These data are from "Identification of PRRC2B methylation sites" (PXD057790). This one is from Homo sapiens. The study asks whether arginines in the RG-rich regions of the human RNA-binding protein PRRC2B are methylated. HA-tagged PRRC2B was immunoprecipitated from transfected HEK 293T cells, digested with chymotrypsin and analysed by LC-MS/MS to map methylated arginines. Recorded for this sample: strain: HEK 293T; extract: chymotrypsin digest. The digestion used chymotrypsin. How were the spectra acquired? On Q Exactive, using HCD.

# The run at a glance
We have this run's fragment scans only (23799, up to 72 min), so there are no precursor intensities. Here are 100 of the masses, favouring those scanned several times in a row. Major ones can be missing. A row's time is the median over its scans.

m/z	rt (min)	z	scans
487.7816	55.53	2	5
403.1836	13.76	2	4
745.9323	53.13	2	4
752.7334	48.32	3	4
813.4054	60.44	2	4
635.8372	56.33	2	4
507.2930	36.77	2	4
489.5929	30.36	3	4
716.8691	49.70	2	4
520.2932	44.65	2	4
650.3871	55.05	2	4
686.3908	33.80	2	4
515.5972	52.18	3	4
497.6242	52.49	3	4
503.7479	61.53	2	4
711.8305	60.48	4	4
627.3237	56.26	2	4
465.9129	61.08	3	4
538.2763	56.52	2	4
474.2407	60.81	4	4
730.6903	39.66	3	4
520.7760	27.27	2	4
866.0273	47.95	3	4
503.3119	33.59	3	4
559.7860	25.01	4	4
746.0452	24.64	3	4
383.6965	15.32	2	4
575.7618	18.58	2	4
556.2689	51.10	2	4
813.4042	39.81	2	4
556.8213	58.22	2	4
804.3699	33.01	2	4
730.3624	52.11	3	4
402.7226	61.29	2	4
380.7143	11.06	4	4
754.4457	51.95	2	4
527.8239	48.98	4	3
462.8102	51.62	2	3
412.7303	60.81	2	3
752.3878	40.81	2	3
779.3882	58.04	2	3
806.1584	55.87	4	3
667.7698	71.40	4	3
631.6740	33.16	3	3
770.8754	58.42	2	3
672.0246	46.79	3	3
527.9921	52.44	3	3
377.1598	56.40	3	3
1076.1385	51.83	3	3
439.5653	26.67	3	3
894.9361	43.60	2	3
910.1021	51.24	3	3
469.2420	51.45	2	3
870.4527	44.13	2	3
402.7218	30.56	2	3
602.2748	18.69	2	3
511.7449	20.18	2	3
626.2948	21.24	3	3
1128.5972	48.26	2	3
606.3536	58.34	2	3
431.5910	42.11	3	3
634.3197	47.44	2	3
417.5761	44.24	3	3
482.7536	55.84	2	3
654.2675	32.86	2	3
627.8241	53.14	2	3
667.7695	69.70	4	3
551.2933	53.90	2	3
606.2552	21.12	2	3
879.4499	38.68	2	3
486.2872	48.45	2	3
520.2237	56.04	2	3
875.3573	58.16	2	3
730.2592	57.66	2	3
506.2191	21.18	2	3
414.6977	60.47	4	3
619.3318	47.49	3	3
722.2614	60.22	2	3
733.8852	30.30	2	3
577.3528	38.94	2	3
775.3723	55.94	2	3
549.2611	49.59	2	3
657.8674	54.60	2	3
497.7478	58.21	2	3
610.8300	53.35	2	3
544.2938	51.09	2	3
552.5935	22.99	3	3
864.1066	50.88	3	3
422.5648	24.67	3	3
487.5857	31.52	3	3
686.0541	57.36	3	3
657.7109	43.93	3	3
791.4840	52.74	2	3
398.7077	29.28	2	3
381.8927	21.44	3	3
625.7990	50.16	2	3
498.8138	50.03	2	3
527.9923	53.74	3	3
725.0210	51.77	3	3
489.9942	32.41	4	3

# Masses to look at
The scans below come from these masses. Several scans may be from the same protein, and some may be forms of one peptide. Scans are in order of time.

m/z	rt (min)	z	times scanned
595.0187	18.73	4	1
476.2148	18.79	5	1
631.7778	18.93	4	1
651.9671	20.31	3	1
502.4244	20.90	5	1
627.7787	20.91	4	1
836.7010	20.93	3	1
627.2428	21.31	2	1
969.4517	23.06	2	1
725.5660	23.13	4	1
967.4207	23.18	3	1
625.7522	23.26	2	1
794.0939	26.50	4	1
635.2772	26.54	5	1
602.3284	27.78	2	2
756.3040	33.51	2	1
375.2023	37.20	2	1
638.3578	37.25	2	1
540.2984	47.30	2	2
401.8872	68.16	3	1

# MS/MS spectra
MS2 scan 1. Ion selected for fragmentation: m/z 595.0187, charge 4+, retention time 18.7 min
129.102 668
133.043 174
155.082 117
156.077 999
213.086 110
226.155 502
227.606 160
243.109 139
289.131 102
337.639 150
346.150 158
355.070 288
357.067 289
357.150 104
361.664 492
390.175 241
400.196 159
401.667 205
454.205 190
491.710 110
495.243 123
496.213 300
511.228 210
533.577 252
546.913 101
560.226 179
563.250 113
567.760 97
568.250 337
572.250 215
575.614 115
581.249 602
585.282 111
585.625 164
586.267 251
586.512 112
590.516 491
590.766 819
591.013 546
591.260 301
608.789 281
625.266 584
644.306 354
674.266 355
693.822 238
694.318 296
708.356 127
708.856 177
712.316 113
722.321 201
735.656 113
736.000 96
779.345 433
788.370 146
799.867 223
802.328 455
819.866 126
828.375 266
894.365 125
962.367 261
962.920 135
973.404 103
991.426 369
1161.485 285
Putative IDs:
- RNEC[+57.0215]NQC[+57.0215]KAPKPDGPGGGPGGSH | 0.99
Fragment assignments:
129.102 668 ?
133.043 174 immonium C(cam)
155.082 117 GP internal
156.077 999 y1
213.086 110 PD internal
226.155 502 PK internal
227.606 160 y5++
243.109 139 y2
289.131 102 C[+57.0215]K internal
337.639 150 b5++
346.150 158 ?
355.070 288 ?
357.067 289 ?
357.150 104 y4
361.664 492 y9++
390.175 241 y10++
400.196 159 b3
401.667 205 b6++
454.205 190 y5
491.710 110 ?
495.243 123 ?
496.213 300 y12++
511.228 210 y6
533.577 252 b13+++
546.913 101 ?
560.226 179 b4
563.250 113 ?
567.760 97 ?
568.250 337 y7
572.250 215 b9-H2O++
575.614 115 ?
581.249 602 b9++
585.282 111 ?
585.625 164 ?
586.267 251 ?
586.512 112 ?
590.516 491 p-H2O++++
590.766 819 p-NH3++++
591.013 546 p-NH3++++ 13C
591.260 301 p-NH3++++ 13C2
608.789 281 y14++
625.266 584 y8
644.306 354 y15++
674.266 355 b5
693.822 238 b11++
694.318 296 b11++ 13C
708.356 127 y16++
708.856 177 y16++ 13C
712.316 113 b21+++
722.321 201 y9
735.656 113 ?
736.000 96 ?
779.345 433 y10
788.370 146 y17++
799.867 223 b13++
802.328 455 b6
819.866 126 b14-NH3++
828.375 266 b14++
894.365 125 y11
962.367 261 b7
962.920 135 ?
973.404 103 y12-H2O
991.426 369 y12
1161.485 285 b9

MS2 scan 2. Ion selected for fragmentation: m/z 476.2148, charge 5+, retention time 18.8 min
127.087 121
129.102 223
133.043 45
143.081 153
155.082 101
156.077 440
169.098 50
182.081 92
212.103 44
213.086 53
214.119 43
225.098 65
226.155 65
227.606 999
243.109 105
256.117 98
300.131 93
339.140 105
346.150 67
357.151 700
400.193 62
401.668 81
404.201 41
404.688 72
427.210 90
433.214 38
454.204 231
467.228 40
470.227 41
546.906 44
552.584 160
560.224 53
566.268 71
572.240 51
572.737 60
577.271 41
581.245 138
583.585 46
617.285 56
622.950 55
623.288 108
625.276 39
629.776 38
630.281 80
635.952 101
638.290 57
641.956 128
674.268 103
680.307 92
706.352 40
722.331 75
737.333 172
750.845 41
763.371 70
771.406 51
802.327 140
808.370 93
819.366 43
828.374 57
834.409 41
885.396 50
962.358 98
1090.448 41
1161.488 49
Same neutral mass as scan 1, at another charge and at about the same time. Shared peaks include scan 1's b9, b9++, b14++, y1, y2, y4, y5 and y5++.
Putative IDs:
- RNEC[+57.0215]NQC[+57.0215]KAPKPDGPGGGPGGSH | 0.99
Fragment assignments:
127.087 121 GP-CO internal
129.102 223 ?
133.043 45 immonium C(cam)
143.081 153 ?
155.082 101 GP internal
156.077 440 y1
169.098 50 AP internal
182.081 92 ?
212.103 44 GPG internal
213.086 53 PD internal
214.119 43 ?
225.098 65 y2-H2O
226.155 65 PK internal
227.606 999 y5++
243.109 105 y2
256.117 98 y6++
300.131 93 y3
339.140 105 y4-H2O
346.150 67 ?
357.151 700 y4
400.193 62 b3
401.668 81 b6++
404.201 41 ?
404.688 72 ?
427.210 90 ?
433.214 38 ?
454.204 231 y5
467.228 40 ?
470.227 41 ?
546.906 44 ?
552.584 160 b14+++
560.224 53 b4
566.268 71 ?
572.240 51 b9-H2O++
572.737 60 b9-NH3++
577.271 41 ?
581.245 138 b9++
583.585 46 ?
617.285 56 ?
622.950 55 b17+++
623.288 108 b17+++ 13C
625.276 39 ?
629.776 38 b10++
630.281 80 ?
635.952 101 ?
638.290 57 ?
641.956 128 b18+++
674.268 103 b5
680.307 92 ?
706.352 40 ?
722.331 75 ?
737.333 172 ?
750.845 41 ?
763.371 70 ?
771.406 51 ?
802.327 140 b6
808.370 93 ?
819.366 43 b14-H2O++
828.374 57 b14++
834.409 41 ?
885.396 50 ?
962.358 98 b7
1090.448 41 b8
1161.488 49 b9

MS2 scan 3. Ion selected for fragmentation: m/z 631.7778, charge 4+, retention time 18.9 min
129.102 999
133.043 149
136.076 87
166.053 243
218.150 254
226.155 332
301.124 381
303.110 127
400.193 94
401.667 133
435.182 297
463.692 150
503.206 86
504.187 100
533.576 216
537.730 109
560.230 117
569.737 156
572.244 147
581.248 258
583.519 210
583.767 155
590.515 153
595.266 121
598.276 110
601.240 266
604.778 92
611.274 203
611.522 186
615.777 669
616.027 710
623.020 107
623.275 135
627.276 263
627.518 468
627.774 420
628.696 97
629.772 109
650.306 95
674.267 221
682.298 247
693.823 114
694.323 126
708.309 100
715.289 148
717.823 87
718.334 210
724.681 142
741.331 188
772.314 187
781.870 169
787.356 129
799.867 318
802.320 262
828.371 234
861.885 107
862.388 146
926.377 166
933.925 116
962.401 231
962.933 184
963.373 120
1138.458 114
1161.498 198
Relative to scan 1, the neutral mass is about 147.04 Da heavier. The peaks in common include that scan's b6, b6++, b9, b9++, b11++, b13++, b13+++ and b14++. Moved by the same mass, divided by the ion's charge: that scan's y1 to 303.110 (y2 here), y4 to 504.187 (y5 here), y5 to 601.240 (y6 here), y5++ to 301.124 (y6++ here), y7 to 715.289 (y8 here).
Putative IDs:
- RNEC[+57.0215]NQC[+57.0215]KAPKPDGPGGGPGGSHM[+15.9949] | 0.99
Fragment assignments:
129.102 999 ?
133.043 149 immonium C(cam)
136.076 87 ?
166.053 243 y1
218.150 254 ?
226.155 332 PK internal
301.124 381 y6++
303.110 127 y2
400.193 94 b3
401.667 133 b6++
435.182 297 y10++
463.692 150 y11++
503.206 86 ?
504.187 100 y5
533.576 216 b13+++
537.730 109 y13-CH4SO++
560.230 117 b4
569.737 156 y13++
572.244 147 b9-H2O++
581.248 258 b9++
583.519 210 ?
583.767 155 ?
590.515 153 ?
595.266 121 ?
598.276 110 ?
601.240 266 y6
604.778 92 ?
611.274 203 ?
611.522 186 ?
615.777 669 p-CH4SO++++
616.027 710 p-CH4SO++++ 13C
623.020 107 ?
623.275 135 ?
627.276 263 p-H2O++++
627.518 468 p-NH3++++
627.774 420 p-NH3++++ 13C
628.696 97 ?
629.772 109 b10++
650.306 95 y15-CH4SO++
674.267 221 b5
682.298 247 y15++
693.823 114 b11++
694.323 126 b11++ 13C
708.309 100 y9-CH4SO
715.289 148 y8
717.823 87 y16++
718.334 210 ?
724.681 142 ?
741.331 188 b22+++
772.314 187 y9
781.870 169 y17++
787.356 129 ?
799.867 318 b13++
802.320 262 b6
828.371 234 b14++
861.885 107 y18++
862.388 146 y18++ 13C
926.377 166 y11
933.925 116 b17++
962.401 231 ?
962.933 184 ?
963.373 120 ?
1138.458 114 y13
1161.498 198 b9

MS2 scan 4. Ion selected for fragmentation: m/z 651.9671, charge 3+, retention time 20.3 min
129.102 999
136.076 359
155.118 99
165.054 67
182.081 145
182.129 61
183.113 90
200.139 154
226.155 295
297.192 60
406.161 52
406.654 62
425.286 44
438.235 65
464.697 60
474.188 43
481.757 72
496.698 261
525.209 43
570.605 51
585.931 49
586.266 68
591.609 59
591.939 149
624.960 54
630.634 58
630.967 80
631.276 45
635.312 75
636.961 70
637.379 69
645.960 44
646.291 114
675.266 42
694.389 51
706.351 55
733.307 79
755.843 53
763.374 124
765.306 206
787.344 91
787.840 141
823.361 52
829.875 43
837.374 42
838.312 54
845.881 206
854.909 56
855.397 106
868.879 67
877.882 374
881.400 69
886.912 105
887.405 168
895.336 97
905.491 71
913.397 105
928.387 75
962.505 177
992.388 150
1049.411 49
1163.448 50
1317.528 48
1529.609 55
Putative IDs:
- KAPKPDGPGGGPGGSHM[+15.9949]GGNY | 0.98
Fragment assignments:
129.102 999 ?
136.076 359 immonium Y
155.118 99 ?
165.054 67 ?
182.081 145 y1
182.129 61 b2-H2O
183.113 90 b2-NH3
200.139 154 b2
226.155 295 PK internal
297.192 60 b3
406.161 52 ?
406.654 62 ?
425.286 44 b4
438.235 65 PKPD internal
464.697 60 y10-CH4SO++
474.188 43 ?
481.757 72 b11++
496.698 261 y10++
525.209 43 y11++
570.605 51 ?
585.931 49 ?
586.266 68 ?
591.609 59 ?
591.939 149 ?
624.960 54 ?
630.634 58 p-CH4SO+++
630.967 80 p-CH4SO+++ 13C
631.276 45 ?
635.312 75 ?
636.961 70 ?
637.379 69 ?
645.960 44 p-H2O+++
646.291 114 p-NH3+++
675.266 42 ?
694.389 51 b7
706.351 55 ?
733.307 79 y17-CH4SO++
755.843 53 ?
763.374 124 ?
765.306 206 y17++
787.344 91 ?
787.840 141 ?
823.361 52 ?
829.875 43 ?
837.374 42 ?
838.312 54 y8
845.881 206 y19-CH4SO++
854.909 56 ?
855.397 106 ?
868.879 67 y19-H2O++
877.882 374 y19++
881.400 69 y20-CH4SO++
886.912 105 b20++
887.405 168 ?
895.336 97 y9
905.491 71 b10
913.397 105 y20++
928.387 75 y10-CH4SO
962.505 177 b11
992.388 150 y10
1049.411 49 y11
1163.448 50 y13
1317.528 48 y15
1529.609 55 y17

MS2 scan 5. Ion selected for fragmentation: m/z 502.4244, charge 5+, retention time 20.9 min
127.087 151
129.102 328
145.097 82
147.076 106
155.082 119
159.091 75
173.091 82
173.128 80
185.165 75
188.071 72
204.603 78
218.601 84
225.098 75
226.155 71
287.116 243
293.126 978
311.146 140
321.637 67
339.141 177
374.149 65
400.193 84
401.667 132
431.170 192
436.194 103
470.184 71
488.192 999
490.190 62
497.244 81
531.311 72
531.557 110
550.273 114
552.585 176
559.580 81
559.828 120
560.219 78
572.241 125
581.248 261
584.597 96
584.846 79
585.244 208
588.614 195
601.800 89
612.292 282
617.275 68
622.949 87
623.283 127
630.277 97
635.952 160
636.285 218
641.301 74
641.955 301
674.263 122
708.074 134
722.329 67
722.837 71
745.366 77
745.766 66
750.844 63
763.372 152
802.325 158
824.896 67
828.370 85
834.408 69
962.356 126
Against scan 3, this peptide measures about 16.00 Da lighter. Shared peaks include scan 3's b3, b4, b5, b6, b6++, b9++ and b14++. Shifted by that mass, divided by the ion's charge: scan 3's y2 to 287.116, y5 to 488.192, y6 to 585.244, y6++ to 293.126.
Putative IDs:
- RNEC[+57.0215]NQC[+57.0215]KAPKPDGPGGGPGGSHM | 0.99
Fragment assignments:
127.087 151 GP-CO internal
129.102 328 ?
145.097 82 ?
147.076 106 ?
155.082 119 GP internal
159.091 75 ?
173.091 82 ?
173.128 80 ?
185.165 75 ?
188.071 72 ?
204.603 78 ?
218.601 84 ?
225.098 75 SH internal
226.155 71 PK internal
287.116 243 y2
293.126 978 y6++
311.146 140 ?
321.637 67 y7++
339.141 177 GGSH internal
374.149 65 y3
400.193 84 b3
401.667 132 b6++
431.170 192 y4
436.194 103 PGGSH internal
470.184 71 y5-H2O
488.192 999 y5
490.190 62 ?
497.244 81 ?
531.311 72 ?
531.557 110 ?
550.273 114 ?
552.585 176 b14+++
559.580 81 ?
559.828 120 ?
560.219 78 b4
572.241 125 b9-H2O++
581.248 261 b9++
584.597 96 ?
584.846 79 ?
585.244 208 y6
588.614 195 ?
601.800 89 ?
612.292 282 ?
617.275 68 y14-NH3++
622.949 87 b17+++
623.283 127 b17+++ 13C
630.277 97 ?
635.952 160 ?
636.285 218 ?
641.301 74 ?
641.955 301 b18+++
674.263 122 b5
708.074 134 ?
722.329 67 ?
722.837 71 ?
745.366 77 ?
745.766 66 ?
750.844 63 ?
763.372 152 ?
802.325 158 b6
824.896 67 ?
828.370 85 b14++
834.408 69 ?
962.356 126 b7

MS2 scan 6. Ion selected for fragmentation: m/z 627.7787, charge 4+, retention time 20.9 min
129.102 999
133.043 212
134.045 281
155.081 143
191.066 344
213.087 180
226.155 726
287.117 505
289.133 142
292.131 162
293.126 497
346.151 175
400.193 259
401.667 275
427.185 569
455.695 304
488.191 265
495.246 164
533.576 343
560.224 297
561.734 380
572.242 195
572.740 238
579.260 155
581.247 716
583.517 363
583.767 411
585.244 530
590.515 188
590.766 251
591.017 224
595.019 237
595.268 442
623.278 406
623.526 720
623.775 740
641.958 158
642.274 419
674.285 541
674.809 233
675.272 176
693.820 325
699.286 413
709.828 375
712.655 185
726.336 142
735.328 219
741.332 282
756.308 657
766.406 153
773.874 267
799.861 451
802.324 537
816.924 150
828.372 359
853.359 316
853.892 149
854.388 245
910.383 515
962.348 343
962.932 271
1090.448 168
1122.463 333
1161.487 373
Same neutral mass as scan 5, in a different charge state and at about the same time. The peaks in common include scan 5's b7, b9++, b14++, b18+++, y2, y5, y6 and y6++.
Putative IDs:
- RNEC[+57.0215]NQC[+57.0215]KAPKPDGPGGGPGGSHM | 0.99
Fragment assignments:
129.102 999 ?
133.043 212 immonium C(cam)
134.045 281 ?
155.081 143 GP internal
191.066 344 ?
213.087 180 PD internal
226.155 726 PK internal
287.117 505 y2
289.133 142 C[+57.0215]K internal
292.131 162 ?
293.126 497 y6++
346.151 175 ?
400.193 259 b3
401.667 275 b6++
427.185 569 y10++
455.695 304 y11++
488.191 265 y5
495.246 164 ?
533.576 343 b13+++
560.224 297 b4
561.734 380 y13++
572.242 195 b9-H2O++
572.740 238 b9-NH3++
579.260 155 ?
581.247 716 b9++
583.517 363 ?
583.767 411 ?
585.244 530 y6
590.515 188 ?
590.766 251 ?
591.017 224 ?
595.019 237 ?
595.268 442 ?
623.278 406 p-H2O++++
623.526 720 p-NH3++++
623.775 740 p-NH3++++ 13C
641.958 158 b18+++
642.274 419 ?
674.285 541 ?
674.809 233 ?
675.272 176 ?
693.820 325 b11++
699.286 413 y8
709.828 375 y16++
712.655 185 ?
726.336 142 ?
735.328 219 ?
741.332 282 b22+++
756.308 657 y9
766.406 153 ?
773.874 267 y17++
799.861 451 b13++
802.324 537 b6
816.924 150 ?
828.372 359 b14++
853.359 316 y10
853.892 149 y18++
854.388 245 y18++ 13C
910.383 515 y11
962.348 343 b7
962.932 271 ?
1090.448 168 b8
1122.463 333 y13
1161.487 373 b9

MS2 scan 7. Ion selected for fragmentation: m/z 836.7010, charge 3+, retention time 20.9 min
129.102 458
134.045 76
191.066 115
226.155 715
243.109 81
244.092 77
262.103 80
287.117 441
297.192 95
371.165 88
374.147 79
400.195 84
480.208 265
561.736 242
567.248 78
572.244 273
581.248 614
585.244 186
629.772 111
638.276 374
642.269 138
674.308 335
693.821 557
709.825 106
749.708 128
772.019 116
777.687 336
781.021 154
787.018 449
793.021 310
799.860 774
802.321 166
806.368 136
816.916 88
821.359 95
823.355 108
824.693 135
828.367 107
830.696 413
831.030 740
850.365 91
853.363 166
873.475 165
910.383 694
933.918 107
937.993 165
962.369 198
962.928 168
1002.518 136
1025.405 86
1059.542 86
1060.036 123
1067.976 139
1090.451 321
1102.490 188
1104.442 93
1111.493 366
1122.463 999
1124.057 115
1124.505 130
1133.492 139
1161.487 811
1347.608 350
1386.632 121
Same neutral mass as scan 5, at another charge and at about the same time. Recurring here: scan 5's b3, b6, b9++, b14++, y2, y3 and y6.
Putative IDs:
- RNEC[+57.0215]NQC[+57.0215]KAPKPDGPGGGPGGSHM | 0.99
Fragment assignments:
129.102 458 ?
134.045 76 ?
191.066 115 ?
226.155 715 PK internal
243.109 81 NQ internal
244.092 77 NE internal
262.103 80 ?
287.117 441 y2
297.192 95 KAP internal
371.165 88 ?
374.147 79 y3
400.195 84 b3
480.208 265 ?
561.736 242 y13++
567.248 78 ?
572.244 273 b9-H2O++
581.248 614 b9++
585.244 186 y6
629.772 111 b10++
638.276 374 ?
642.269 138 y7
674.308 335 y15++
693.821 557 b11++
709.825 106 y16++
749.708 128 ?
772.019 116 ?
777.687 336 ?
781.021 154 ?
787.018 449 ?
793.021 310 ?
799.860 774 b13++
802.321 166 b6
806.368 136 ?
816.916 88 ?
821.359 95 ?
823.355 108 ?
824.693 135 ?
828.367 107 b14++
830.696 413 p-H2O+++
831.030 740 p-NH3+++
850.365 91 ?
853.363 166 y10
873.475 165 ?
910.383 694 y11
933.918 107 b17++
937.993 165 ?
962.369 198 ?
962.928 168 ?
1002.518 136 ?
1025.405 86 y12
1059.542 86 ?
1060.036 123 ?
1067.976 139 b21++
1090.451 321 b8
1102.490 188 b22-H2O++
1104.442 93 y13-H2O
1111.493 366 b22++
1122.463 999 y13
1124.057 115 ?
1124.505 130 ?
1133.492 139 a9
1161.487 811 b9
1347.608 350 y15
1386.632 121 b11

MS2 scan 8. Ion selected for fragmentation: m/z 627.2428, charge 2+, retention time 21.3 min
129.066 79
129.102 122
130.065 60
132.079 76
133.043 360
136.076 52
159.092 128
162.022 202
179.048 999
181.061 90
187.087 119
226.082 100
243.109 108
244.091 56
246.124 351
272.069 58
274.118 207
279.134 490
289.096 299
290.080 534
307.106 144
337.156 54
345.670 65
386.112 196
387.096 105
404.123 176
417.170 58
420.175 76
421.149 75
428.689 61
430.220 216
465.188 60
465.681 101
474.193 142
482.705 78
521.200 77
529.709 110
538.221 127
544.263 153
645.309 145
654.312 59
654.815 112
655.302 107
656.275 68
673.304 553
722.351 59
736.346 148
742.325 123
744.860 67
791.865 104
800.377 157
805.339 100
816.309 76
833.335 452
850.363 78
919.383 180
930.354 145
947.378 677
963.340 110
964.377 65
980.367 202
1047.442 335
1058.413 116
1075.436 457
Putative IDs:
- SWRNEC[+57.0215]NQC[+57.0215] | 0.99
Fragment assignments:
129.066 79 ?
129.102 122 ?
130.065 60 ?
132.079 76 ?
133.043 360 immonium C(cam)
136.076 52 ?
159.092 128 immonium W
162.022 202 ?
179.048 999 y1
181.061 90 ?
187.087 119 ?
226.082 100 NE-H2O internal
243.109 108 NQ internal
244.091 56 NE internal
246.124 351 a2
272.069 58 ?
274.118 207 b2
279.134 490 ?
289.096 299 y2-H2O
290.080 534 y2-NH3
307.106 144 y2
337.156 54 b5++
345.670 65 ?
386.112 196 ?
387.096 105 ?
404.123 176 y3-NH3
417.170 58 b6++
420.175 76 ?
421.149 75 y3
428.689 61 ?
430.220 216 b3
465.188 60 b7-H2O++
465.681 101 b7-NH3++
474.193 142 b7++
482.705 78 ?
521.200 77 ?
529.709 110 b8-NH3++
538.221 127 b8++
544.263 153 b4
645.309 145 a5
654.312 59 ?
654.815 112 ?
655.302 107 ?
656.275 68 b5-NH3
673.304 553 b5
722.351 59 ?
736.346 148 ?
742.325 123 ?
744.860 67 ?
791.865 104 ?
800.377 157 ?
805.339 100 a6
816.309 76 b6-NH3
833.335 452 b6
850.363 78 ?
919.383 180 a7
930.354 145 b7-NH3
947.378 677 b7
963.340 110 y7-NH3
964.377 65 ?
980.367 202 y7
1047.442 335 a8
1058.413 116 b8-NH3
1075.436 457 b8

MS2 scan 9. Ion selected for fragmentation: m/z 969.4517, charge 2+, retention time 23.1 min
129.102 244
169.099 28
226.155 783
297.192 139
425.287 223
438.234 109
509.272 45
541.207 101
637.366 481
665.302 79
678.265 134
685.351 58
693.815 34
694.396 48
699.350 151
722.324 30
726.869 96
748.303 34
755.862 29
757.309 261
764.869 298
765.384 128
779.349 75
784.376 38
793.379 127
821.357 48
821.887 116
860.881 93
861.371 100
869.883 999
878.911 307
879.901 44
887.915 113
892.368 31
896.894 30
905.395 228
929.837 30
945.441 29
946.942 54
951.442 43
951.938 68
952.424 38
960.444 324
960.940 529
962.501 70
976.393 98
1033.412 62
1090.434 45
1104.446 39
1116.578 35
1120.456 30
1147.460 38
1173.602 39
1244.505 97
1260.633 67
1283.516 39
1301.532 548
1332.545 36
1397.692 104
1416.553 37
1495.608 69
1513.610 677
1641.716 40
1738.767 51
Compared with scan 4, this peptide measures about 15.99 Da lighter. Shared peaks include that scan's b3, b4 and b11. Moved by the same mass, divided by the ion's charge: scan 4's b20++ to 878.911, y10 to 976.393, y11 to 1033.412, y13 to 1147.460, y15 to 1301.532.
Putative IDs:
- KAPKPDGPGGGPGGSHMGGNY | 0.99
Fragment assignments:
129.102 244 ?
169.099 28 AP internal
226.155 783 PK internal
297.192 139 b3
425.287 223 b4
438.234 109 PKPD internal
509.272 45 ?
541.207 101 y5
637.366 481 b6
665.302 79 ?
678.265 134 y6
685.351 58 ?
693.815 34 ?
694.396 48 ?
699.350 151 b16++
722.324 30 ?
726.869 96 ?
748.303 34 y17-H2O++
755.862 29 b17-H2O++
757.309 261 y17++
764.869 298 b17++
765.384 128 ?
779.349 75 ?
784.376 38 b18-H2O++
793.379 127 b18++
821.357 48 y18++
821.887 116 b19++
860.881 93 y19-H2O++
861.371 100 y19-NH3++
869.883 999 y19++
878.911 307 b20++
879.901 44 ?
887.915 113 ?
892.368 31 ?
896.894 30 y20-NH3++
905.395 228 y20++
929.837 30 ?
945.441 29 ?
946.942 54 ?
951.442 43 ?
951.938 68 ?
952.424 38 ?
960.444 324 p-H2O++
960.940 529 p-NH3++
962.501 70 b11
976.393 98 y10
1033.412 62 y11
1090.434 45 y12
1104.446 39 ?
1116.578 35 b13
1120.456 30 ?
1147.460 38 y13
1173.602 39 b14
1244.505 97 y14
1260.633 67 b15
1283.516 39 y15-H2O
1301.532 548 y15
1332.545 36 ?
1397.692 104 b16
1416.553 37 y16
1495.608 69 y17-H2O
1513.610 677 y17
1641.716 40 y18
1738.767 51 y19

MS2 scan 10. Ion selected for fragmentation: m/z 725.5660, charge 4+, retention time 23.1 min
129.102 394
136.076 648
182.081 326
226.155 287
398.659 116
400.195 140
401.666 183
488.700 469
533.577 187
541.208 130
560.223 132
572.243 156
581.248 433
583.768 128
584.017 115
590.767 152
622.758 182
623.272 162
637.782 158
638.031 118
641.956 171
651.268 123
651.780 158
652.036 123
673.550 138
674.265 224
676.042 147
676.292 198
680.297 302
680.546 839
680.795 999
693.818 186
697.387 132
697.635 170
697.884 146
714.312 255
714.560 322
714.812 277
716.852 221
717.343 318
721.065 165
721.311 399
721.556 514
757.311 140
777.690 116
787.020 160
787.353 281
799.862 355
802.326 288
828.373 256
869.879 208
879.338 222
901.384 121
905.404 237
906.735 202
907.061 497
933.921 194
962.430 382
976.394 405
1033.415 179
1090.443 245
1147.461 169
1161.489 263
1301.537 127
Compared with scan 6, the neutral mass is about 391.15 Da heavier. Shared peaks include scan 6's b8, b9, b9++, b11++, b13++, b13+++, b14++ and b18+++. Moved by the same mass, divided by the ion's charge: that scan's y5 to 879.338 (y9 here), y6 to 976.394 (y10 here), y6++ to 488.700 (y10++ here), y9 to 1147.461 (y13 here), y10++ to 622.758 (y14++ here).
Putative IDs:
- RNEC[+57.0215]NQC[+57.0215]KAPKPDGPGGGPGGSHMGGNY | 0.99
Fragment assignments:
129.102 394 ?
136.076 648 immonium Y
182.081 326 y1
226.155 287 PK internal
398.659 116 ?
400.195 140 b3
401.666 183 b6++
488.700 469 y10++
533.577 187 b13+++
541.208 130 y5
560.223 132 b4
572.243 156 b9-H2O++
581.248 433 b9++
583.768 128 ?
584.017 115 ?
590.767 152 ?
622.758 182 y14++
623.272 162 ?
637.782 158 ?
638.031 118 ?
641.956 171 b18+++
651.268 123 y15++
651.780 158 ?
652.036 123 ?
673.550 138 ?
674.265 224 b5
676.042 147 ?
676.292 198 ?
680.297 302 ?
680.546 839 ?
680.795 999 ?
693.818 186 b11++
697.387 132 ?
697.635 170 ?
697.884 146 ?
714.312 255 ?
714.560 322 ?
714.812 277 ?
716.852 221 ?
717.343 318 ?
721.065 165 p-H2O++++
721.311 399 p-NH3++++
721.556 514 p-NH3++++ 13C
757.311 140 y17++
777.690 116 ?
787.020 160 b23+++
787.353 281 b23+++ 13C
799.862 355 b13++
802.326 288 b6
828.373 256 b14++
869.879 208 y19++
879.338 222 y9
901.384 121 ?
905.404 237 b16++
906.735 202 b27+++
907.061 497 ?
933.921 194 b17++
962.430 382 b18++
976.394 405 y10
1033.415 179 y11
1090.443 245 b8
1147.461 169 y13
1161.489 263 b9
1301.537 127 y15

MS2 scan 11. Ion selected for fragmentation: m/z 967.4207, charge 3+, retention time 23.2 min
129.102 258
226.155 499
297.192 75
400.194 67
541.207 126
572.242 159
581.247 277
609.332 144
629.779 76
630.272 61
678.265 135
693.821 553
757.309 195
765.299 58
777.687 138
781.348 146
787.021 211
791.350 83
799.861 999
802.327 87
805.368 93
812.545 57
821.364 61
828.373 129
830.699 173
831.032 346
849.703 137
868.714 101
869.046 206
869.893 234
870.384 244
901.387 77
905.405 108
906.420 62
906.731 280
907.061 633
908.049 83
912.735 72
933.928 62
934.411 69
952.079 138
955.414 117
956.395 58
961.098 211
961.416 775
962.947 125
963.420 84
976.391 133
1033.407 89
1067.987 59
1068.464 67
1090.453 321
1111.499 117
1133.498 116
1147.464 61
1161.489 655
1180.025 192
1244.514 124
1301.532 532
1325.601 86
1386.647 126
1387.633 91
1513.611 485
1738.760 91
Putative IDs:
- RNEC[+57.0215]NQC[+57.0215]KAPKPDGPGGGPGGSHMGGNY with an M+1 precursor | 0.99
Fragment assignments:
129.102 258 ?
226.155 499 PK internal
297.192 75 KAP internal
400.194 67 b3
541.207 126 y5
572.242 159 b9-H2O++
581.247 277 b9++
609.332 144 ?
629.779 76 b10++
630.272 61 ?
678.265 135 y6
693.821 553 b11++
757.309 195 y17++
765.299 58 y7
777.687 138 ?
781.348 146 ?
787.021 211 ?
791.350 83 b13-NH3++
799.861 999 b13++
802.327 87 b6
805.368 93 ?
812.545 57 ?
821.364 61 y18++
828.373 129 b14++
830.699 173 ?
831.032 346 ?
849.703 137 ?
868.714 101 ?
869.046 206 ?
869.893 234 y19++
870.384 244 ?
901.387 77 ?
905.405 108 b16++
906.420 62 ?
906.731 280 ?
907.061 633 ?
908.049 83 ?
912.735 72 ?
933.928 62 b17++
934.411 69 ?
952.079 138 ?
955.414 117 ?
956.395 58 ?
961.098 211 ?
961.416 775 p-NH3+++
962.947 125 ?
963.420 84 ?
976.391 133 y10
1033.407 89 y11
1067.987 59 b21++
1068.464 67 ?
1090.453 321 b8
1111.499 117 b22++
1133.498 116 a9
1147.464 61 y13
1161.489 655 b9
1180.025 192 b23++
1244.514 124 y14
1301.532 532 y15
1325.601 86 ?
1386.647 126 b11
1387.633 91 ?
1513.611 485 y17
1738.760 91 y19

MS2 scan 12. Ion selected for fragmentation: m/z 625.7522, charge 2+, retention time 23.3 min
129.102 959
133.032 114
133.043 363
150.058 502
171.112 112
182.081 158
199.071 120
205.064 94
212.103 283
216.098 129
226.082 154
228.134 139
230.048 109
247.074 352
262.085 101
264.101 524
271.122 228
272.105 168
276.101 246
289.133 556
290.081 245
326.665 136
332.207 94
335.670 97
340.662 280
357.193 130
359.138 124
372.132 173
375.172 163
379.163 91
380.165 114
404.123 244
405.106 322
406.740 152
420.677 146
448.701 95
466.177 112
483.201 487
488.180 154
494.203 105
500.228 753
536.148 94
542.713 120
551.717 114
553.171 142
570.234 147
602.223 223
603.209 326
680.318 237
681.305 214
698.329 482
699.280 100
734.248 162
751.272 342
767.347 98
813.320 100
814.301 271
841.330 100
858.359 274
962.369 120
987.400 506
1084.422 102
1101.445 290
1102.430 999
Putative IDs:
- KC[+57.0215]PNPTC[+57.0215]ENM | 0.99
Fragment assignments:
129.102 959 ?
133.032 114 ?
133.043 363 immonium C(cam)
150.058 502 y1
171.112 112 ?
182.081 158 ?
199.071 120 ?
205.064 94 ?
212.103 283 PN internal
216.098 129 ?
226.082 154 ?
228.134 139 ?
230.048 109 ?
247.074 352 y2-NH3
262.085 101 TC[+57.0215] internal
264.101 524 y2
271.122 228 b2-H2O
272.105 168 b2-NH3
276.101 246 ?
289.133 556 b2
290.081 245 C[+57.0215]E internal
326.665 136 ?
332.207 94 ?
335.670 97 ?
340.662 280 b6-H2O++
357.193 130 ?
359.138 124 PTC[+57.0215] internal
372.132 173 C[+57.0215]PN internal
375.172 163 ?
379.163 91 ?
380.165 114 ?
404.123 244 C[+57.0215]EN internal
405.106 322 ?
406.740 152 ?
420.677 146 b7-H2O++
448.701 95 ?
466.177 112 ?
483.201 487 b4-NH3
488.180 154 PTC[+57.0215]E internal
494.203 105 b8++
500.228 753 b4
536.148 94 y4-NH3
542.713 120 b9-NH3++
551.717 114 ?
553.171 142 y4
570.234 147 PNPTC[+57.0215] internal
602.223 223 PTC[+57.0215]EN internal
603.209 326 ?
680.318 237 b6-H2O
681.305 214 b6-NH3
698.329 482 b6
699.280 100 PNPTC[+57.0215]E internal
734.248 162 y6-NH3
751.272 342 y6
767.347 98 ?
813.320 100 ?
814.301 271 ?
841.330 100 b7-NH3
858.359 274 b7
962.369 120 y8
987.400 506 b8
1084.422 102 b9-NH3
1101.445 290 b9
1102.430 999 ?

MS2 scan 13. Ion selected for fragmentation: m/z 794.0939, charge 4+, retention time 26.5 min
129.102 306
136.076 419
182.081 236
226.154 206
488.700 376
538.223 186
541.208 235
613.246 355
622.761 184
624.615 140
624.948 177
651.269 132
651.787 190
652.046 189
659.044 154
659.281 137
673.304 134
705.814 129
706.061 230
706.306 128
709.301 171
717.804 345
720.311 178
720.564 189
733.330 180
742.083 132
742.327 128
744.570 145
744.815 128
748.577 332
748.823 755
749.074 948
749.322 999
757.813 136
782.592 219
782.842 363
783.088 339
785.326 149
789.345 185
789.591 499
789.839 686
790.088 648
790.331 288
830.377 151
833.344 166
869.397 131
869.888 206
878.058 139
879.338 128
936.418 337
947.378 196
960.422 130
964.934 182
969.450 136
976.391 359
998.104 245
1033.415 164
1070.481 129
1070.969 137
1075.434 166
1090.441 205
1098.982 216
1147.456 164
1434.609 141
Putative IDs:
- SWRNEC[+57.0215]NQC[+57.0215]KAPKPDGPGGGPGGSHMGGNY with an M+1 precursor | 0.99
Fragment assignments:
129.102 306 ?
136.076 419 immonium Y
182.081 236 y1
226.154 206 PK internal
488.700 376 y10++
538.223 186 b8++
541.208 235 y5
613.246 355 ?
622.761 184 y14++
624.615 140 b15+++
624.948 177 b15+++ 13C
651.269 132 y15++
651.787 190 ?
652.046 189 ?
659.044 154 ?
659.281 137 ?
673.304 134 b5
705.814 129 ?
706.061 230 ?
706.306 128 ?
709.301 171 b11-NH3++
717.804 345 b11++
720.311 178 ?
720.564 189 ?
733.330 180 ?
742.083 132 ?
742.327 128 ?
744.570 145 ?
744.815 128 ?
748.577 332 ?
748.823 755 ?
749.074 948 ?
749.322 999 ?
757.813 136 b12-NH3++
782.592 219 ?
782.842 363 ?
783.088 339 ?
785.326 149 ?
789.345 185 p-H2O++++
789.591 499 p-NH3++++
789.839 686 p-NH3++++ 13C
790.088 648 p-NH3++++ 13C2
790.331 288 p-NH3++++ 13C3
830.377 151 b13++
833.344 166 b6
869.397 131 ?
869.888 206 y19++
878.058 139 b25+++
879.338 128 y9
936.418 337 b15++
947.378 196 b7
960.422 130 ?
964.934 182 b16++
969.450 136 y21++
976.391 359 y10
998.104 245 ?
1033.415 164 y11
1070.481 129 b19++
1070.969 137 ?
1075.434 166 b8
1090.441 205 y12
1098.982 216 b20++
1147.456 164 y13
1434.609 141 b11

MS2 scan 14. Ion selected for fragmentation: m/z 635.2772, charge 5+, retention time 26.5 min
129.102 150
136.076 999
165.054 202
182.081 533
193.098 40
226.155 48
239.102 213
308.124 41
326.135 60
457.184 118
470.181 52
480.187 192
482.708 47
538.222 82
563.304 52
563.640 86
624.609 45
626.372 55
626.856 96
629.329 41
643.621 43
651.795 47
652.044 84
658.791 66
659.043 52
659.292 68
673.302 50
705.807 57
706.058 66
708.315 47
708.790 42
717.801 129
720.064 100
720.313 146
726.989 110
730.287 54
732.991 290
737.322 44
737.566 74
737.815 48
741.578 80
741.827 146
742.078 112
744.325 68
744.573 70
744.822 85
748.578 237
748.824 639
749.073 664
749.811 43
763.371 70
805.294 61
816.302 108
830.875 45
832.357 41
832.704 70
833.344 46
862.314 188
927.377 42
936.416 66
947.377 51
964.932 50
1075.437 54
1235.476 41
Against scan 10, the neutral mass is about 273.11 Da heavier. Recurring here: scan 10's y1. Moved by the same mass, divided by the ion's charge: that scan's b3 to 673.302 (b5 here), b4 to 833.344 (b6 here), b5 to 947.377 (b7 here), b6 to 1075.437 (b8 here), b6++ to 538.222 (b8++ here).
Putative IDs:
- SWRNEC[+57.0215]NQC[+57.0215]KAPKPDGPGGGPGGSHMGGNY | 0.90
Fragment assignments:
129.102 150 ?
136.076 999 immonium Y
165.054 202 ?
182.081 533 y1
193.098 40 ?
226.155 48 ?
239.102 213 ?
308.124 41 ?
326.135 60 ?
457.184 118 ?
470.181 52 ?
480.187 192 y10-NH3++
482.708 47 ?
538.222 82 b8++
563.304 52 ?
563.640 86 ?
624.609 45 b15+++
626.372 55 ?
626.856 96 ?
629.329 41 ?
643.621 43 b16+++
651.795 47 ?
652.044 84 ?
658.791 66 ?
659.043 52 ?
659.292 68 ?
673.302 50 b5
705.807 57 ?
706.058 66 ?
708.315 47 ?
708.790 42 y16++
717.801 129 b11++
720.064 100 ?
720.313 146 ?
726.989 110 ?
730.287 54 ?
732.991 290 b20+++
737.322 44 ?
737.566 74 ?
737.815 48 ?
741.578 80 ?
741.827 146 ?
742.078 112 ?
744.325 68 ?
744.573 70 ?
744.822 85 ?
748.578 237 ?
748.824 639 ?
749.073 664 ?
749.811 43 ?
763.371 70 ?
805.294 61 y8-NH3
816.302 108 b6-NH3
830.875 45 ?
832.357 41 b24+++
832.704 70 ?
833.344 46 b6
862.314 188 y9-NH3
927.377 42 ?
936.416 66 b15++
947.377 51 b7
964.932 50 b16++
1075.437 54 b8
1235.476 41 b9

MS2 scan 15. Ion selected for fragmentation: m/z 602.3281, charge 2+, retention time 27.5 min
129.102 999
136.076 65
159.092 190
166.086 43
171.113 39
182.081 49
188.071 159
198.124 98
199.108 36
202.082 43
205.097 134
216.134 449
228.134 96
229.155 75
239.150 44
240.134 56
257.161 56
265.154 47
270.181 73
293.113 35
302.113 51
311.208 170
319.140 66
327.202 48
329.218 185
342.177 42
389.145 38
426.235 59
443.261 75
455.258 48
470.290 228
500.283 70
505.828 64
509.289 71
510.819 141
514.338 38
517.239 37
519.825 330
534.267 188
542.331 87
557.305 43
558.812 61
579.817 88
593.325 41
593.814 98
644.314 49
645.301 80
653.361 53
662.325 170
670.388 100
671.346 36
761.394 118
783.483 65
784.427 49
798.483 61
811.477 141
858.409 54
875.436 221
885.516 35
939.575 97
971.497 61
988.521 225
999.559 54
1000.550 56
Putative IDs:
- SKLNVQKSNW | 0.99
Fragment assignments:
129.102 999 ?
136.076 65 ?
159.092 190 immonium W
166.086 43 ?
171.113 39 ?
182.081 49 ?
188.071 159 ?
198.124 98 b2-H2O
199.108 36 b2-NH3
202.082 43 SN internal
205.097 134 y1
216.134 449 b2
228.134 96 LN internal
229.155 75 ?
239.150 44 ?
240.134 56 ?
257.161 56 QK internal
265.154 47 ?
270.181 73 ?
293.113 35 ?
302.113 51 y2-NH3
311.208 170 b3-H2O
319.140 66 y2
327.202 48 LNV internal
329.218 185 b3
342.177 42 NVQ internal
389.145 38 y3-NH3
426.235 59 b4-NH3
443.261 75 b4
455.258 48 LNVQ internal
470.290 228 ?
500.283 70 b9++
505.828 64 ?
509.289 71 ?
510.819 141 ?
514.338 38 a5
517.239 37 y4-NH3
519.825 330 ?
534.267 188 y4
542.331 87 b5
557.305 43 ?
558.812 61 y9++
579.817 88 ?
593.325 41 p-H2O++
593.814 98 p-NH3++
644.314 49 y5-H2O
645.301 80 y5-NH3
653.361 53 b6-NH3
662.325 170 y5
670.388 100 b6
671.346 36 ?
761.394 118 y6
783.483 65 ?
784.427 49 ?
798.483 61 b7
811.477 141 ?
858.409 54 y7-NH3
875.436 221 y7
885.516 35 b8
939.575 97 ?
971.497 61 y8-NH3
988.521 225 y8
999.559 54 b9
1000.550 56 ?

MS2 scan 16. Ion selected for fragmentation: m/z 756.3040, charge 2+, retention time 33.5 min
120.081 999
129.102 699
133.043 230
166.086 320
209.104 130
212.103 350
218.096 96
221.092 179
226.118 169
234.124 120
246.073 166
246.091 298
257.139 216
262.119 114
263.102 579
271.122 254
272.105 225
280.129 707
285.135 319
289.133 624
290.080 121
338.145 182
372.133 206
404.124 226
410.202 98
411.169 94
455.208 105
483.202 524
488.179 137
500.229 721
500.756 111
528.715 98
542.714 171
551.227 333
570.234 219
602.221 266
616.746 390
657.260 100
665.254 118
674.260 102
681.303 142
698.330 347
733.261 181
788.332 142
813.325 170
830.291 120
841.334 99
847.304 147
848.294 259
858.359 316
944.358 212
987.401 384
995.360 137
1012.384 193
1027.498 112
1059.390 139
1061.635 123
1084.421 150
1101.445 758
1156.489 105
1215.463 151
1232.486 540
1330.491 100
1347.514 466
Compared with scan 12, the neutral mass is about 261.10 Da heavier. Shared peaks include scan 12's b2, b4, b6, b7, b8 and b9. Shifted by that mass: that scan's y1 to 411.169 (y3 here), y6 to 1012.384 (y8 here).
Putative IDs:
- KC[+57.0215]PNPTC[+57.0215]ENMNF | 0.99
Fragment assignments:
120.081 999 immonium F
129.102 699 ?
133.043 230 immonium C(cam)
166.086 320 y1
209.104 130 ?
212.103 350 PN internal
218.096 96 NM-CO internal
221.092 179 ?
226.118 169 ?
234.124 120 ?
246.073 166 ?
246.091 298 NM internal
257.139 216 ?
262.119 114 y2-H2O
263.102 579 y2-NH3
271.122 254 b2-H2O
272.105 225 b2-NH3
280.129 707 y2
285.135 319 ?
289.133 624 b2
290.080 121 C[+57.0215]E internal
338.145 182 ?
372.133 206 C[+57.0215]PN internal
404.124 226 C[+57.0215]EN internal
410.202 98 PNPT internal
411.169 94 y3
455.208 105 ?
483.202 524 b4-NH3
488.179 137 PTC[+57.0215]E internal
500.229 721 b4
500.756 111 ?
528.715 98 ?
542.714 171 b9-NH3++
551.227 333 b9++
570.234 219 PNPTC[+57.0215] internal
602.221 266 PTC[+57.0215]EN internal
616.746 390 b10++
657.260 100 ?
665.254 118 b11-NH3++
674.260 102 ?
681.303 142 b6-NH3
698.330 347 b6
733.261 181 PTC[+57.0215]ENM internal
788.332 142 ?
813.325 170 ?
830.291 120 ?
841.334 99 b7-NH3
847.304 147 ?
848.294 259 ?
858.359 316 b7
944.358 212 ?
987.401 384 b8
995.360 137 y8-NH3
1012.384 193 y8
1027.498 112 ?
1059.390 139 ?
1061.635 123 ?
1084.421 150 b9-NH3
1101.445 758 b9
1156.489 105 ?
1215.463 151 b10-NH3
1232.486 540 b10
1330.491 100 ?
1347.514 466 ?

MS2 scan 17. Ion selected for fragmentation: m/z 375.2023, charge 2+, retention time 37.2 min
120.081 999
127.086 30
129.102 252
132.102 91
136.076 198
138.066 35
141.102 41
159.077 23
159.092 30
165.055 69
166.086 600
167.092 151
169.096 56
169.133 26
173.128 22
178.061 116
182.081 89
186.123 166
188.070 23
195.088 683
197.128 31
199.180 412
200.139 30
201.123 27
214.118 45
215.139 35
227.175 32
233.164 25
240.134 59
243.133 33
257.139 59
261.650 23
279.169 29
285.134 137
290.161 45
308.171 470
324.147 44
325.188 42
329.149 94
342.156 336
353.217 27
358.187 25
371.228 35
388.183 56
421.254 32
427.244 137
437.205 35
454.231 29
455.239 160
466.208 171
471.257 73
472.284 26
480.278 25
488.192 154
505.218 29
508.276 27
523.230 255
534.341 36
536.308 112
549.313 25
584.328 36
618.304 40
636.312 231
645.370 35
Putative IDs: no reliable match

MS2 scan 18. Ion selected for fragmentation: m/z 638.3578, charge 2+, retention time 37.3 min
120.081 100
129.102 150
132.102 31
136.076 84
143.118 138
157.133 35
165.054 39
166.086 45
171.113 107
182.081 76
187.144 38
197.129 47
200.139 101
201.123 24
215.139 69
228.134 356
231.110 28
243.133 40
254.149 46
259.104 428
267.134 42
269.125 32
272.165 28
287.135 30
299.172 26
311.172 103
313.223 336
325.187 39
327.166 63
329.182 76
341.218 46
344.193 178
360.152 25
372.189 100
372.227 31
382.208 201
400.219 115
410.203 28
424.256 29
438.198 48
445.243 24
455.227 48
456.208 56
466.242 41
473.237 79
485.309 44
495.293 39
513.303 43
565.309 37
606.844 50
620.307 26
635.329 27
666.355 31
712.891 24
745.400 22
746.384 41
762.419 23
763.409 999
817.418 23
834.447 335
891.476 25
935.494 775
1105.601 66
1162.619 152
Putative IDs:
- IGGITAPTVRQY | 0.99
Fragment assignments:
120.081 100 ?
129.102 150 ?
132.102 31 ?
136.076 84 immonium Y
143.118 138 a2
157.133 35 ?
165.054 39 ?
166.086 45 ?
171.113 107 b2
182.081 76 y1
187.144 38 IT-CO internal
197.129 47 IT-H2O internal
200.139 101 a3
201.123 24 TV internal
215.139 69 IT internal
228.134 356 b3
231.110 28 ?
243.133 40 ?
254.149 46 ?
259.104 428 ?
267.134 42 ?
269.125 32 ?
272.165 28 ?
287.135 30 ?
299.172 26 ?
311.172 103 ?
313.223 336 a4
325.187 39 ?
327.166 63 ?
329.182 76 GGIT internal
341.218 46 b4
344.193 178 ?
360.152 25 ?
372.189 100 ?
372.227 31 ?
382.208 201 y6++
400.219 115 ?
410.203 28 ?
424.256 29 b5-H2O
438.198 48 ?
445.243 24 ?
455.227 48 ?
456.208 56 ?
466.242 41 y3
473.237 79 ?
485.309 44 a6
495.293 39 b6-H2O
513.303 43 b6
565.309 37 y4
606.844 50 ?
620.307 26 ?
635.329 27 ?
666.355 31 y5
712.891 24 ?
745.400 22 y6-H2O
746.384 41 y6-NH3
762.419 23 ?
763.409 999 y6
817.418 23 y7-NH3
834.447 335 y7
891.476 25 ?
935.494 775 y8
1105.601 66 y10
1162.619 152 y11

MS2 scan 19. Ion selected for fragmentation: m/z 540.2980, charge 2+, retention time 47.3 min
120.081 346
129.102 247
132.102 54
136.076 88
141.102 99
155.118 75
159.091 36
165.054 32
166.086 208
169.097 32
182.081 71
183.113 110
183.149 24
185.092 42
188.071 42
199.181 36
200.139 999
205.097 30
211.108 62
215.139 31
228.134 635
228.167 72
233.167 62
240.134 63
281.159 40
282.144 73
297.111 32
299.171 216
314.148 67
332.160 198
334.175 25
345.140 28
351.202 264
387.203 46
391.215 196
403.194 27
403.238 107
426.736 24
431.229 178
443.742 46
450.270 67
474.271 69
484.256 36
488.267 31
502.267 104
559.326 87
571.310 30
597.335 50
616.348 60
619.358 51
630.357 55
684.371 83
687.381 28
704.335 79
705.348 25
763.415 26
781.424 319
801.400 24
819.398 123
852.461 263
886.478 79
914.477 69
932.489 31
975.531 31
Putative IDs: not identified

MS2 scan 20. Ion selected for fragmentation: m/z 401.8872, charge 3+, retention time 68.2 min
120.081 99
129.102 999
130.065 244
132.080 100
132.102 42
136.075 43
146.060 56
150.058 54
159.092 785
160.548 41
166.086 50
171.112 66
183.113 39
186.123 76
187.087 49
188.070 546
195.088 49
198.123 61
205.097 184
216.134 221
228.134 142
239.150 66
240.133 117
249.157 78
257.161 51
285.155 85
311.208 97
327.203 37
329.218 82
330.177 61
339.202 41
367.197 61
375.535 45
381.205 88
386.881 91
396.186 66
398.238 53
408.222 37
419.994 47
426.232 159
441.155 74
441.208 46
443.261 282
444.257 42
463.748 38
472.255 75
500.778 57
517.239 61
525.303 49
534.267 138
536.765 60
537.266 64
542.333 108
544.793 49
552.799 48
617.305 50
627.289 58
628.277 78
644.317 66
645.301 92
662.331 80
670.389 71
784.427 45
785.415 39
Same neutral mass as scan 15, at another charge, but 41 min later. The peaks in common include scan 15's b2, b3, b4, b5, b6, y1, y4 and y5.
Putative IDs:
- SKLNVQKSNW | 0.99
Fragment assignments:
120.081 99 ?
129.102 999 ?
130.065 244 ?
132.080 100 ?
132.102 42 ?
136.075 43 ?
146.060 56 ?
150.058 54 ?
159.092 785 immonium W
160.548 41 ?
166.086 50 ?
171.112 66 ?
183.113 39 ?
186.123 76 ?
187.087 49 y1-H2O
188.070 546 ?
195.088 49 ?
198.123 61 b2-H2O
205.097 184 y1
216.134 221 b2
228.134 142 ?
239.150 66 ?
240.133 117 ?
249.157 78 ?
257.161 51 ?
285.155 85 ?
311.208 97 b3-H2O
327.203 37 LNV internal
329.218 82 b3
330.177 61 y8+++
339.202 41 ?
367.197 61 ?
375.535 45 ?
381.205 88 ?
386.881 91 ?
396.186 66 ?
398.238 53 ?
408.222 37 ?
419.994 47 ?
426.232 159 b4-NH3
441.155 74 ?
441.208 46 ?
443.261 282 b4
444.257 42 ?
463.748 38 ?
472.255 75 ?
500.778 57 ?
517.239 61 y4-NH3
525.303 49 b5-NH3
534.267 138 y4
536.765 60 ?
537.266 64 ?
542.333 108 b5
544.793 49 ?
552.799 48 ?
617.305 50 ?
627.289 58 ?
628.277 78 ?
644.317 66 y5-H2O
645.301 92 y5-NH3
662.331 80 y5
670.389 71 b6
784.427 45 ?
785.415 39 ?

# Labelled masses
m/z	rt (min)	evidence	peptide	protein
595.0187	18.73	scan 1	RNEC[+57.0215]NQC[+57.0215]KAPKPDGPGGGPGGSH	FUS
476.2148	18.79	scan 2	RNEC[+57.0215]NQC[+57.0215]KAPKPDGPGGGPGGSH	FUS
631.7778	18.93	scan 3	RNEC[+57.0215]NQC[+57.0215]KAPKPDGPGGGPGGSHM[+15.9949]	FUS
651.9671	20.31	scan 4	KAPKPDGPGGGPGGSHM[+15.9949]GGNY	FUS
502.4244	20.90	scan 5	RNEC[+57.0215]NQC[+57.0215]KAPKPDGPGGGPGGSHM	FUS
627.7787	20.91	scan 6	RNEC[+57.0215]NQC[+57.0215]KAPKPDGPGGGPGGSHM	FUS
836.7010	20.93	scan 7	RNEC[+57.0215]NQC[+57.0215]KAPKPDGPGGGPGGSHM	FUS
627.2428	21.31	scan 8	SWRNEC[+57.0215]NQC[+57.0215]	FUS
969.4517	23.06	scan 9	KAPKPDGPGGGPGGSHMGGNY	FUS
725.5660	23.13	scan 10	RNEC[+57.0215]NQC[+57.0215]KAPKPDGPGGGPGGSHMGGNY	FUS
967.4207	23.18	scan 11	RNEC[+57.0215]NQC[+57.0215]KAPKPDGPGGGPGGSHMGGNY with an M+1 precursor	FUS
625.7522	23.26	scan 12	KC[+57.0215]PNPTC[+57.0215]ENM	FUS
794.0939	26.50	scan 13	SWRNEC[+57.0215]NQC[+57.0215]KAPKPDGPGGGPGGSHMGGNY with an M+1 precursor	FUS
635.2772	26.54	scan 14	SWRNEC[+57.0215]NQC[+57.0215]KAPKPDGPGGGPGGSHMGGNY	FUS
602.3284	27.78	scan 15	SKLNVQKSNW	-
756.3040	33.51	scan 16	KC[+57.0215]PNPTC[+57.0215]ENMNF	FUS
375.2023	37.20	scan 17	unknown	-
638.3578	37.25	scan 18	IGGITAPTVRQY	PTDSS1
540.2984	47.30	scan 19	unknown	-
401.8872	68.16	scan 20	SKLNVQKSNW	-

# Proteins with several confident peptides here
- Scans 1, 2, 3, 4, 5, 6, 7, 8, 9, 10, 11, 12, 13, 14 and 16: 8 peptides of RNA-binding protein FUS (FUS, P35637). These scans cover residues 427-468 of its 526 residues.